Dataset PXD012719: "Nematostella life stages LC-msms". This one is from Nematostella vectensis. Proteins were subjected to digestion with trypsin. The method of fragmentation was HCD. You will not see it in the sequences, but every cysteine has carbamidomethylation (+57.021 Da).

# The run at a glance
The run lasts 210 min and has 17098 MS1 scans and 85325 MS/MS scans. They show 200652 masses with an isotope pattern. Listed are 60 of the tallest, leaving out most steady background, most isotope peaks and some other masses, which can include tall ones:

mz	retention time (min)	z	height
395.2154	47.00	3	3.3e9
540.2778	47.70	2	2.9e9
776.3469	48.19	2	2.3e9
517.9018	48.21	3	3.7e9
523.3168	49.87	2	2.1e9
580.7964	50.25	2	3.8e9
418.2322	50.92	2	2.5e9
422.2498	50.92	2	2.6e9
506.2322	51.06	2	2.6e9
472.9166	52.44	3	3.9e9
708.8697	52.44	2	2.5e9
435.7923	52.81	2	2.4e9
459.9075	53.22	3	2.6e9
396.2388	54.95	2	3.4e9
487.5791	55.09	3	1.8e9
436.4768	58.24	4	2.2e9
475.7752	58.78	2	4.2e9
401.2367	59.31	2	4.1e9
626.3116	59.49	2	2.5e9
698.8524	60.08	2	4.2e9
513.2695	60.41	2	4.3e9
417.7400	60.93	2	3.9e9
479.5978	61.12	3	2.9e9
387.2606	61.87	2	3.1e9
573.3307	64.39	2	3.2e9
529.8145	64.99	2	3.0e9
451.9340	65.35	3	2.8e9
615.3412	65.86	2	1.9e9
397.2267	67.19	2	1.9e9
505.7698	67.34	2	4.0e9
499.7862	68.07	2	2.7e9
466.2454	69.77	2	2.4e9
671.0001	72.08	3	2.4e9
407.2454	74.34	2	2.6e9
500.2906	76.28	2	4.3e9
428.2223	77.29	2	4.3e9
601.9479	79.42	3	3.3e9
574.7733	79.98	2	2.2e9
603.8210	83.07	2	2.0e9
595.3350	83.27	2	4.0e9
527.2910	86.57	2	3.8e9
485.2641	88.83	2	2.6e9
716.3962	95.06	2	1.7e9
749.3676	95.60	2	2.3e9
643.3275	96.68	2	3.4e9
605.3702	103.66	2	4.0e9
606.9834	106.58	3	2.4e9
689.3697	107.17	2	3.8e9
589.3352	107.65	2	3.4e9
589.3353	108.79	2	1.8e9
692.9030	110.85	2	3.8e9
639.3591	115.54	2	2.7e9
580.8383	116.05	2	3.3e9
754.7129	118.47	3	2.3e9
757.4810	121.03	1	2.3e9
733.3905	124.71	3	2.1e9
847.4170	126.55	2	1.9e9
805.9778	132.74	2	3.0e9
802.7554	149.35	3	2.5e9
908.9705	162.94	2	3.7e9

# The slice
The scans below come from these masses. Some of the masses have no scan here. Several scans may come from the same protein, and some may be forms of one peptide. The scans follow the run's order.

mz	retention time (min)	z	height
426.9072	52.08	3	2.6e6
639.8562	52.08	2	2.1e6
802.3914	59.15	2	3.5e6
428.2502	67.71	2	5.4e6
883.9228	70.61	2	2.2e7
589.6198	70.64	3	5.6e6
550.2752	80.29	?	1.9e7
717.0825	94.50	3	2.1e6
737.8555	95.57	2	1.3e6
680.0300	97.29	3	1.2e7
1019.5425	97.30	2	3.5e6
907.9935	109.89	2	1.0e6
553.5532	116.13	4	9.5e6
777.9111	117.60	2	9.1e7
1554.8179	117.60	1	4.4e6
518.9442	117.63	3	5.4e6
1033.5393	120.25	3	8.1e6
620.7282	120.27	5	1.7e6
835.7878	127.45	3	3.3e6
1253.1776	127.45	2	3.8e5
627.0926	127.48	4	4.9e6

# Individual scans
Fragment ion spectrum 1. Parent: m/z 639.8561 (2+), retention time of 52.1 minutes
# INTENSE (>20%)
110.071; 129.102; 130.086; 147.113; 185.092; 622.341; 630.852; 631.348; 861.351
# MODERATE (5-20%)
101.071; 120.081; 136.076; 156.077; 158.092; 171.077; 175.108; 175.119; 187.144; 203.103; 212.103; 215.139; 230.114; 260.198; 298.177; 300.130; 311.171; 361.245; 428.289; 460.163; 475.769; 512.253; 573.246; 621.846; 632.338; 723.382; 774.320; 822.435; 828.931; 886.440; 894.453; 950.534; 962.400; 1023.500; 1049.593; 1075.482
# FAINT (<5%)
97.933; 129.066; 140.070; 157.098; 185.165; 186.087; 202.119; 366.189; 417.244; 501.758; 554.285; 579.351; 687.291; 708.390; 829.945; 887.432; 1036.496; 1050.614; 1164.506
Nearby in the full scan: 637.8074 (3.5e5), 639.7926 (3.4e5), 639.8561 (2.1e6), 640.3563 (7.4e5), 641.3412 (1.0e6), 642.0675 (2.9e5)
Annotation:
precursor-NH3++: 631.348
y1-H2O: 129.102
precursor-H2O++: 630.852
y1: 147.113
y1-NH3: 130.086
y7: 822.435
TL internal: 215.139
b2-H2O: 212.103
y2: 260.198
a1: 101.071
y8: 950.534
TL-CO internal: 187.144
b2: 230.114
imm F: 120.081
y3: 361.245
y8++: 475.769
b3-H2O: 311.171
y9: 1049.593
y5: 579.351
y6: 708.390
a2: 202.119
Potential peptides:
* QTVKNEFATLK: near certain, 99%
Protein: Uncharacterized protein (NEMVEDRAFT_v1g247512, A7SUN8)

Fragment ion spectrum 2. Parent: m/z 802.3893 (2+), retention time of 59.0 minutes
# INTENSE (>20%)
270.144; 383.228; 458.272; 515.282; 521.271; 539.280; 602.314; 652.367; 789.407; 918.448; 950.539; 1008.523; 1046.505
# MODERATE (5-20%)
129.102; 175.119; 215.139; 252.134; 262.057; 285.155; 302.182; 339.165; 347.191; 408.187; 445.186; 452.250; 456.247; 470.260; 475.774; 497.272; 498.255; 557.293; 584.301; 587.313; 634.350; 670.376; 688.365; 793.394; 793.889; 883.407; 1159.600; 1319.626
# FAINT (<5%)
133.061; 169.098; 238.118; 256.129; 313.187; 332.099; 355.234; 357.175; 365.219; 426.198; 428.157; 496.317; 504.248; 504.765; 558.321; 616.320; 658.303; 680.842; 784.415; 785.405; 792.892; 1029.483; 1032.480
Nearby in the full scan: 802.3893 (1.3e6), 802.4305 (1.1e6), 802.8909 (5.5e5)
Annotation:
y4: 458.272
y9: 1046.505
y8: 918.448
y7: 789.407
y1: 175.119
precursor-H2O++ 13C: 793.889
b3: 285.155
b4: 445.186
precursor-H2O++: 793.394
y6: 688.365
y10: 1159.600
y5: 587.313
y11: 1319.626
y9-NH3: 1029.483
b4-NH3: 428.157
Potential peptides:
* LGNCLQETTEPSVR: near certain, 99%
Protein: Uncharacterized protein (NEMVEDRAFT_v1g247512, A7SUN8)

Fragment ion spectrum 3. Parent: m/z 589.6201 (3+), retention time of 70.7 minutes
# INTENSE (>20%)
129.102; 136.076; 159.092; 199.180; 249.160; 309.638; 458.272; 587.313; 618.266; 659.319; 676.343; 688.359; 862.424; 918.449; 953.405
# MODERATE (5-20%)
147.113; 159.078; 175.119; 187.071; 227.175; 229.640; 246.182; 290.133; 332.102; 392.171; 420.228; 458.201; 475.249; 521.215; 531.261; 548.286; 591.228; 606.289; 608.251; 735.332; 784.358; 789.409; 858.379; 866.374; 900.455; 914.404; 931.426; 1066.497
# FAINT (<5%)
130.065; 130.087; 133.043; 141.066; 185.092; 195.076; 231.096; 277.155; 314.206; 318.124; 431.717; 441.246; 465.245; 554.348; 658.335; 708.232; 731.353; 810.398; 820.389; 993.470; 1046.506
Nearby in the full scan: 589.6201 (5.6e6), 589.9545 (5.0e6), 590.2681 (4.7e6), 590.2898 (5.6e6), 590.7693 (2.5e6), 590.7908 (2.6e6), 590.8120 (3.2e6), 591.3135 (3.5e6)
Relative to scan 2, the neutral mass is about 163.07 Da heavier. Shared peaks include scan 2's y1, y4, y5, y6, y7, y8 and y9. Moved by the same mass: scan 2's b4 to 608.251 (b5 here).
Annotation:
y4: 458.272
imm Y: 136.076
a2: 249.160
y6: 688.359
y8: 918.449
y5: 587.313
y7: 789.409
y1: 175.119
y4++: 229.640
GNC internal: 332.102
b5: 608.251
b5-NH3: 591.228
b2: 277.155
imm C(cam): 133.043
y4-NH3: 441.246
y9: 1046.506
Potential peptides:
* YLGNCLQETTEPSVR: near certain, 99%
Protein: Uncharacterized protein (NEMVEDRAFT_v1g247512, A7SUN8)

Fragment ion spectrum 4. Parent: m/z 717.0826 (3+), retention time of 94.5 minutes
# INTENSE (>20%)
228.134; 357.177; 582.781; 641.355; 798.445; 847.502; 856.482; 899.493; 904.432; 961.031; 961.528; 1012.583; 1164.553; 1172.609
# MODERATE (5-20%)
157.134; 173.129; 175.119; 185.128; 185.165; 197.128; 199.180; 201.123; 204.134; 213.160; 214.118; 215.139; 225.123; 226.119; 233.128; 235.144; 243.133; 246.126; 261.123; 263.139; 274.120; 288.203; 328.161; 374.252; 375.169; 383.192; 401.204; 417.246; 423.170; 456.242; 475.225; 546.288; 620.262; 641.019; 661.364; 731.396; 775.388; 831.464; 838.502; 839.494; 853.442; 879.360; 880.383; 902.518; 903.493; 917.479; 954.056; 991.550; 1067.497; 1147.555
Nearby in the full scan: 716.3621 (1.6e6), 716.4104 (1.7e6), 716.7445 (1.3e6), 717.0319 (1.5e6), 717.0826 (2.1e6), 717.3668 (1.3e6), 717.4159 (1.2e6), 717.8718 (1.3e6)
Annotation:
y15++: 847.502
b3: 357.177
y7: 856.482
y5-NH3: 641.355
b2-H2O: 225.123
y1: 175.119
y17++: 954.056
b2: 243.133
a2: 215.139
y3: 417.246
y15-H2O++: 838.502
b4: 456.242
Potential peptides:
* (+42.01)-SINVPSLGLNKKPTLQLER: very likely, 90%
Protein: ENTH domain-containing protein (NEMVEDRAFT_v1g172080, A7SM92)
Further peaks fit a co-eluting peptide: VYCLTPLLGENR, charge 2, m/z 717.87; its peaks: b2 263.139, b3 423.170, y4 475.225, y7 798.445, y8 899.493, y9 1012.583, y10 1172.609

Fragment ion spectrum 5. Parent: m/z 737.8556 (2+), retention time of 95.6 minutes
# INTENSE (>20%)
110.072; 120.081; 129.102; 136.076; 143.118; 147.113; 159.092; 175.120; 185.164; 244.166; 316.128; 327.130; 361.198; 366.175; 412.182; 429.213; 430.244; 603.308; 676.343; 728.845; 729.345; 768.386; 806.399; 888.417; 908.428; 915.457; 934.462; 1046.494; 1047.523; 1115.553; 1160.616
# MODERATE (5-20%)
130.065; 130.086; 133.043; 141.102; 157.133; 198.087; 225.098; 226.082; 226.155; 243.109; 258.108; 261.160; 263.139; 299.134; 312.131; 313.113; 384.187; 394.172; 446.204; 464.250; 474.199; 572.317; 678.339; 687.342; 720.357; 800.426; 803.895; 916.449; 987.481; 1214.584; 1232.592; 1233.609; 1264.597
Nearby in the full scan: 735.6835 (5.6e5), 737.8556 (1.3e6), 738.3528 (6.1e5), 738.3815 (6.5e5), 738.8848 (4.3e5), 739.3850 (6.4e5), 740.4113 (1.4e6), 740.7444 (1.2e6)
Annotation:
y2: 244.166
imm W: 159.092
y1-H2O: 129.102
y9: 1046.494
y1: 147.113
precursor-NH3++: 729.345
y8: 915.457
y3: 430.244
precursor-H2O++: 728.845
b4-NH3: 412.182
b4: 429.213
b3-NH3: 313.113
DAA internal: 258.108
b2-NH3: 226.082
y1-NH3: 130.086
b2: 243.109
b3-H2O: 312.131
y7: 800.426
y2-H2O: 226.155
y5: 572.317
y11-H2O: 1214.584
b2-H2O: 225.098
y6: 687.342
y11: 1232.592
Potential peptides:
* QNSVMDIDAAWPK: near certain, 99%
Protein: Uncharacterized protein (NEMVEDRAFT_v1g247512, A7SUN8)

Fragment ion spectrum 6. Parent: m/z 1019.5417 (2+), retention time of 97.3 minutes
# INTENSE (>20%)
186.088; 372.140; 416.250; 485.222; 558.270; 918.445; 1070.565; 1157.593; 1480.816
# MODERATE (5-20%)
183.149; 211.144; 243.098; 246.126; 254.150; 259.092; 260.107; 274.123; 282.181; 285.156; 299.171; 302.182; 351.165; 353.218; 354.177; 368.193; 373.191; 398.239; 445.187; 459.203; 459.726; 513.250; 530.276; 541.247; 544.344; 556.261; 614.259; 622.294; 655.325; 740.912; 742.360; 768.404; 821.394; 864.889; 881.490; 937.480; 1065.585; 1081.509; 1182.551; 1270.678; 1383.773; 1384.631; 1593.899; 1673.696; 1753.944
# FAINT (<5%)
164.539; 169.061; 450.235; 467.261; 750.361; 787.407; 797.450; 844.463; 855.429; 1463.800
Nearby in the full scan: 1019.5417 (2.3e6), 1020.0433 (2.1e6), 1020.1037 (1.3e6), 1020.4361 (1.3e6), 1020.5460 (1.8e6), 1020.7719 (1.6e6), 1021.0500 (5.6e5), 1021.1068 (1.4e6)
Annotation:
y13: 1480.816
y10: 1157.593
y4: 416.250
b2: 186.088
b5: 558.270
y9: 1070.565
b3: 285.156
b5-NH3: 541.247
a5: 530.276
y11: 1270.678
VC internal: 260.107
b4: 445.187
b10: 1065.585
b6: 655.325
y13++: 740.912
y4-H2O: 398.239
CL internal: 274.123
CL-CO internal: 246.126
b8: 881.490
b7: 768.404
y5: 544.344
VCL internal: 373.191
LP-CO internal: 183.149
y12: 1383.773
y14: 1593.899
LP internal: 211.144
b17-H2O++: 937.480
y15: 1753.944
b2-NH3: 169.061
y14++: 797.450
y13-NH3: 1463.800
y7: 844.463
Potential peptides:
* GQVCLPIISPENWKPATK: near certain, 99%
Protein: E2 ubiquitin-conjugating enzyme (NEMVEDRAFT_v1g235862, A7SRR4)

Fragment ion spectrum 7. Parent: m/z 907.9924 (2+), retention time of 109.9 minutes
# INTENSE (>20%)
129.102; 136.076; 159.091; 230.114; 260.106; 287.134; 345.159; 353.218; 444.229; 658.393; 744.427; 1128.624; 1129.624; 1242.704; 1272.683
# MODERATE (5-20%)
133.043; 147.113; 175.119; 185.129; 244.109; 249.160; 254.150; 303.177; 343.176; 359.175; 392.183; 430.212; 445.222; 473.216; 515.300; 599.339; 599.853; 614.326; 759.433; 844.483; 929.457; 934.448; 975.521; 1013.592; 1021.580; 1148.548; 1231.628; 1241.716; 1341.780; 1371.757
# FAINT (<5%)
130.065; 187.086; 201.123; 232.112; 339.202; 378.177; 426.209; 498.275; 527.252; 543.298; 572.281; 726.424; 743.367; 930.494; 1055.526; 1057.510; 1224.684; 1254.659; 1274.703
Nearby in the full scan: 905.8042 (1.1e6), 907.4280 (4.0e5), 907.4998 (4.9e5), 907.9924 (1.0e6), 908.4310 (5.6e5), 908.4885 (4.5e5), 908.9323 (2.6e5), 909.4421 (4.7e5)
Annotation:
y12: 1272.683
b3: 345.159
y6: 658.393
b4: 444.229
y1-H2O: 129.102
imm C(cam): 133.043
y1: 147.113
y7: 759.433
y13: 1371.757
b2: 185.129
y9: 975.521
CVV internal: 359.175
a5: 515.300
b12: 1254.659
b5: 543.298
y2-NH3: 201.123
Potential peptides:
* ALCVVPSLSETPPVFAK: near certain, 99%
Protein: ENTH domain-containing protein (NEMVEDRAFT_v1g172080, A7SM92)

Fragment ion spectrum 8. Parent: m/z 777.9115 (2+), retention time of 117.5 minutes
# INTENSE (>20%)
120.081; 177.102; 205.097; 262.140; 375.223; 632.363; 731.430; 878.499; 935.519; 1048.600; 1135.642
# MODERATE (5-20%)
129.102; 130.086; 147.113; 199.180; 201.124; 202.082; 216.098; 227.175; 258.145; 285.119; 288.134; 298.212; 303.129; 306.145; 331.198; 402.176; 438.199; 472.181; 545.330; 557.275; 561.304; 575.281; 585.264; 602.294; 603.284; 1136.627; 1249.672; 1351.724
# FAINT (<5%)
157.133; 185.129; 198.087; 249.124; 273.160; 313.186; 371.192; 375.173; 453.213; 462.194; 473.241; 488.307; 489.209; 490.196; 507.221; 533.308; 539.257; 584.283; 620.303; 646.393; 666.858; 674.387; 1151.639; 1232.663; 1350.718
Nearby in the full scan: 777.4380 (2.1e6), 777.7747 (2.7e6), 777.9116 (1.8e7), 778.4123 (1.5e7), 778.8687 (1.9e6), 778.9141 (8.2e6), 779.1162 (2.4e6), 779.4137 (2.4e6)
Annotation:
y9: 935.519
y6: 632.363
a2: 177.102
y3: 375.223
imm F: 120.081
y2: 262.140
y7: 731.430
b2: 205.097
y10: 1048.600
y11: 1135.642
y8: 878.499
TN internal: 216.098
II internal: 227.175
II-CO internal: 199.180
y1: 147.113
b3: 306.145
y5: 545.330
y1-H2O: 129.102
b3-H2O: 288.134
y12: 1249.672
TNS-H2O internal: 285.119
TNS internal: 303.129
SL internal: 201.124
y1-NH3: 130.086
SLG internal: 258.145
NS internal: 202.082
b4-H2O: 402.176
y13 13C: 1351.724
b6-H2O: 602.294
b5: 507.221
y13: 1350.718
y13-H2O++: 666.858
b6: 620.303
TN-H2O internal: 198.087
y4: 488.307
FT internal: 249.124
b5-H2O: 489.209
y12-NH3: 1232.663
b5-NH3: 490.196
Potential peptides:
* GFTNSLGFVSGIIDK: near certain, 99%
Protein: Uncharacterized protein (NEMVEDRAFT_v1g247512, A7SUN8)

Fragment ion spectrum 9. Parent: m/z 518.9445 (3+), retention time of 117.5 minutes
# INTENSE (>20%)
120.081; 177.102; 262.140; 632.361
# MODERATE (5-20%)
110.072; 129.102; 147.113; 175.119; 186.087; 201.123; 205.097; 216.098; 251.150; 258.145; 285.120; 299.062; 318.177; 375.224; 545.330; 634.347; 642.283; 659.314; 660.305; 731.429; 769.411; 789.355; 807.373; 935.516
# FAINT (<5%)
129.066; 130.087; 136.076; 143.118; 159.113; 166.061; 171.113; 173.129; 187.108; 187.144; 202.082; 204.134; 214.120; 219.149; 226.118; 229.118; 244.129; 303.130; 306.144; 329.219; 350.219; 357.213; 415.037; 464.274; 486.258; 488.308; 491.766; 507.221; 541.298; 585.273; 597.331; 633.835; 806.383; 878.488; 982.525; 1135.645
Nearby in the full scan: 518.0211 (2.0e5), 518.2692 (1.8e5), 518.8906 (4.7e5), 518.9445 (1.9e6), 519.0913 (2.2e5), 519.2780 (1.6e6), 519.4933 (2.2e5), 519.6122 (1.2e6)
Same neutral mass as scan 8, in a different charge state and at about the same time. Shared peaks include scan 8's y2, y3, y4, y5, y6, y7, y9 and y11.
Annotation:
imm F: 120.081
y6: 632.361
a2: 177.102
y2: 262.140
y3: 375.224
y5: 545.330
y7: 731.429
SLG internal: 258.145
SL internal: 201.123
y1: 147.113
b2: 205.097
y1-H2O: 129.102
TN internal: 216.098
y9: 935.516
b8-NH3: 807.373
b7-H2O: 659.314
TNS-H2O internal: 285.120
b7-NH3: 660.305
SL-CO internal: 173.129
y1-NH3: 130.087
y3-H2O: 357.213
b8-H2O: 806.383
y2-H2O: 244.129
TNS internal: 303.130
y4: 488.308
VS internal: 187.108
ID internal: 229.118
b5: 507.221
NS internal: 202.082
VS-CO internal: 159.113
LG-CO internal: 143.118
LG internal: 171.113
b3: 306.144
y11: 1135.645
Potential peptides:
* GFTNSLGFVSGIIDK: near certain, 99%
Protein: Uncharacterized protein (NEMVEDRAFT_v1g247512, A7SUN8)

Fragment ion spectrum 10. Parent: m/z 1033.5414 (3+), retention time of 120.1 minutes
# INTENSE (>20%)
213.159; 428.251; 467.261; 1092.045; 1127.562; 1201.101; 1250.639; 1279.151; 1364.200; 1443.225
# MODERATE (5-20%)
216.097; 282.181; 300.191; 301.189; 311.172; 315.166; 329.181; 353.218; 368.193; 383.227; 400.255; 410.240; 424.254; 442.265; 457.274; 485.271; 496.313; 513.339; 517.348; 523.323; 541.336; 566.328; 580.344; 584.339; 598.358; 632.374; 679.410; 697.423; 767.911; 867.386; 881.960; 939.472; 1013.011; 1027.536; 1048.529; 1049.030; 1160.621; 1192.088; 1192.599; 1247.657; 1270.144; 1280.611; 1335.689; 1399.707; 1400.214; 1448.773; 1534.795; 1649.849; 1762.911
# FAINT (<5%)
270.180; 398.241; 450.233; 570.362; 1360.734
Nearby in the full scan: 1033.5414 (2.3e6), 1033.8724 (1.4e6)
Annotation:
y22++: 1201.101
y24++: 1279.151
y21++: 1127.562
y20++: 1092.045
y26++: 1364.200
y23++: 1250.639
y28++: 1443.225
b2: 213.159
b5: 428.251
y19++ 13C: 1049.030
b5-H2O: 410.240
y4: 517.348
y14: 1534.795
y5: 632.374
y11: 1247.657
LSAG internal: 329.181
b14: 1335.689
precursor-NH3+++: 1027.536
y19++: 1048.529
y22-NH3++: 1192.599
y27++ 13C: 1400.214
SAG internal: 216.097
y18++: 1013.011
b4-H2O: 353.218
b7: 598.358
b3: 300.191
b7-H2O: 580.344
b6-H2O: 523.323
b8: 697.423
y16++: 881.960
a6: 513.339
b6: 541.336
b3-H2O: 282.181
y10: 1160.621
y16: 1762.911
y15: 1649.849
b8-H2O: 679.410
y24-H2O++: 1270.144
a5: 400.255
y14++: 767.911
y22-H2O++: 1192.088
y17++: 939.472
y27++: 1399.707
b15: 1448.773
a7: 570.362
LGV internal: 270.180
y12: 1360.734
Potential peptides:
* VLSAGLGVFASAFDIDSSLSKPTSDDTLKR isolated at M+1: near certain, 99%
Protein: Uncharacterized protein (NEMVEDRAFT_v1g247512, A7SUN8)

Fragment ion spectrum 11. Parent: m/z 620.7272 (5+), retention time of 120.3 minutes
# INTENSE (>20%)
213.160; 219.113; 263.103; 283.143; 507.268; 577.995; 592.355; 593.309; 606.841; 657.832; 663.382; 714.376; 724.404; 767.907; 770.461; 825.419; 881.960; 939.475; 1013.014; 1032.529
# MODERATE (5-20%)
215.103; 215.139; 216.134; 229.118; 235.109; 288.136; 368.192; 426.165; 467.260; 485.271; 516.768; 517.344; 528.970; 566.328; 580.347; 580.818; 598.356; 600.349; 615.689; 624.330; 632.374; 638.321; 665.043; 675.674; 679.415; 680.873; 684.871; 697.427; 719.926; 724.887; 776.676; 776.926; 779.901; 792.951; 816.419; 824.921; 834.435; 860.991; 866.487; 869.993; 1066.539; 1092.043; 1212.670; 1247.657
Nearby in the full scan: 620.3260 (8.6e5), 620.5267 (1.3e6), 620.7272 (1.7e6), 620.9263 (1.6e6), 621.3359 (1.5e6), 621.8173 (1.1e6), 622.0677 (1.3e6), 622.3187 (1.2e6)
Annotation:
y15++: 825.419
y9: 1032.529
y17++: 939.475
y14++: 767.907
y16++: 881.960
y18++: 1013.014
FD internal: 263.103
b2: 213.160
FA internal: 219.113
y9++: 516.768
y20++: 1092.043
b8: 697.427
y7-H2O: 816.419
b8-H2O: 679.415
SK internal: 216.134
y11++: 624.330
y18+++: 675.674
y11: 1247.657
y5: 632.374
DI internal: 229.118
FD-CO internal: 235.109
b7: 598.356
y12++: 680.873
y10++: 580.818
b7-H2O: 580.347
y4: 517.344
y7: 834.435
TL internal: 215.139
Potential peptides:
* VLSAGLGVFASAFDIDSSLSKPTSDDTLKR isolated at M+2: very likely, 95%
Protein: Uncharacterized protein (NEMVEDRAFT_v1g247512, A7SUN8)

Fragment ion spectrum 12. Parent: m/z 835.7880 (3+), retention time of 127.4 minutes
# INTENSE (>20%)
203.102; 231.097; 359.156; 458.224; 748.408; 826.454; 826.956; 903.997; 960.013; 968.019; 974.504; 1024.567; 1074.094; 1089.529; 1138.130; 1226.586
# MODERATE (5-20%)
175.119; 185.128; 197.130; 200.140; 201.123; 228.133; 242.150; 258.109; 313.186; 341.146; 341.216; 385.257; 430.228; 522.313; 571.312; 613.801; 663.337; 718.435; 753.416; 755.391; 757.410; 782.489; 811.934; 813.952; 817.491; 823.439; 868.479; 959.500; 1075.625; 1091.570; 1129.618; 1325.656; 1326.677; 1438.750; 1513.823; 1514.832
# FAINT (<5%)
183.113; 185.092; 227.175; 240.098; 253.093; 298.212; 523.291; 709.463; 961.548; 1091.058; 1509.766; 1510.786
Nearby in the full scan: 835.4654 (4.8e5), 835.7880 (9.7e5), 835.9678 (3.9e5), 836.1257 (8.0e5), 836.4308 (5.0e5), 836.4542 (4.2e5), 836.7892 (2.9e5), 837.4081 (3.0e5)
Annotation:
y8: 974.504
y18++: 1024.567
b3: 359.156
b2: 231.097
y10: 1226.586
b4: 458.224
y19++: 1074.094
y17++: 968.019
a2: 203.102
y16++: 903.997
y6: 748.408
y20++: 1138.130
y9: 1089.529
y1: 175.119
y4: 522.313
y15++: 868.479
y11: 1325.656
y13++: 755.391
y17-NH3++: 959.500
QV internal: 228.133
y3: 385.257
QV-CO internal: 200.140
y14++: 811.934
y12: 1438.750
y10++: 613.801
y20-NH3++: 1129.618
IQA internal: 313.186
b14-NH3: 1514.832
b14-H2O: 1513.823
y11++: 663.337
EQ internal: 258.109
b5: 571.312
b3-H2O: 341.146
AL internal: 185.128
y7-H2O++: 430.228
IQ internal: 242.150
QVI internal: 341.216
HD internal: 253.093
LL internal: 227.175
EQ-H2O internal: 240.098
ALL internal: 298.212
y13: 1509.766
Potential peptides:
* TEQVIQALLALVHDPEPEHPLR: near certain, 99%
Protein: E2 ubiquitin-conjugating enzyme (NEMVEDRAFT_v1g235862, A7SRR4)

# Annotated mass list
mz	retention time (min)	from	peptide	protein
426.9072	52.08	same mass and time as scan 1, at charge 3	QTVKNEFATLK	Uncharacterized protein (A7SUN8)
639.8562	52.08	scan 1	QTVKNEFATLK	Uncharacterized protein (A7SUN8)
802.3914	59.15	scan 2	LGNCLQETTEPSVR	Uncharacterized protein (A7SUN8)
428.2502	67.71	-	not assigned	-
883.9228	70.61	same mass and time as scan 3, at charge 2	YLGNCLQETTEPSVR	Uncharacterized protein (A7SUN8)
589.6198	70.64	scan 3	YLGNCLQETTEPSVR	Uncharacterized protein (A7SUN8)
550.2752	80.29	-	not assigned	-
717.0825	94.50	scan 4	(+42.01)-SINVPSLGLNKKPTLQLER	ENTH domain-containing protein (A7SM92)
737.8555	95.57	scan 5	QNSVMDIDAAWPK	Uncharacterized protein (A7SUN8)
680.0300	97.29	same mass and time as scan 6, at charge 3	GQVCLPIISPENWKPATK	E2 ubiquitin-conjugating enzyme (A7SRR4)
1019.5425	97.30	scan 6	GQVCLPIISPENWKPATK	E2 ubiquitin-conjugating enzyme (A7SRR4)
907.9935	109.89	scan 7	ALCVVPSLSETPPVFAK	ENTH domain-containing protein (A7SM92)
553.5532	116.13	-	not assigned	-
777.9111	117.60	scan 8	GFTNSLGFVSGIIDK	Uncharacterized protein (A7SUN8)
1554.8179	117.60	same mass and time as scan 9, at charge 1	GFTNSLGFVSGIIDK	Uncharacterized protein (A7SUN8)
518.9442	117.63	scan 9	GFTNSLGFVSGIIDK	Uncharacterized protein (A7SUN8)
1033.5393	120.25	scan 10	VLSAGLGVFASAFDIDSSLSKPTSDDTLKR isolated at M+1	Uncharacterized protein (A7SUN8)
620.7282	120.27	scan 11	VLSAGLGVFASAFDIDSSLSKPTSDDTLKR isolated at M+2	Uncharacterized protein (A7SUN8)
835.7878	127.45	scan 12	TEQVIQALLALVHDPEPEHPLR	E2 ubiquitin-conjugating enzyme (A7SRR4)
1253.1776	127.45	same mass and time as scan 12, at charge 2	TEQVIQALLALVHDPEPEHPLR	E2 ubiquitin-conjugating enzyme (A7SRR4)
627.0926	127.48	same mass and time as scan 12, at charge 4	TEQVIQALLALVHDPEPEHPLR	E2 ubiquitin-conjugating enzyme (A7SRR4)

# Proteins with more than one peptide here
- Scans 1, 2, 3, 5, 8, 9, 10 and 11: 6 peptides of Uncharacterized protein (NEMVEDRAFT_v1g247512, A7SUN8). These scans cover residues 64-78, 102-131, 164-174, 176-190 and 194-206 of its 450 residues.
- Scans 4 and 7: 2 peptides of ENTH domain-containing protein (NEMVEDRAFT_v1g172080, A7SM92). These scans cover residues 2-20 and 272-288 of its 290 residues.
- Scans 6 and 12: 2 peptides of E2 ubiquitin-conjugating enzyme (NEMVEDRAFT_v1g235862, A7SRR4). These scans cover residues 83-122 of its 154 residues.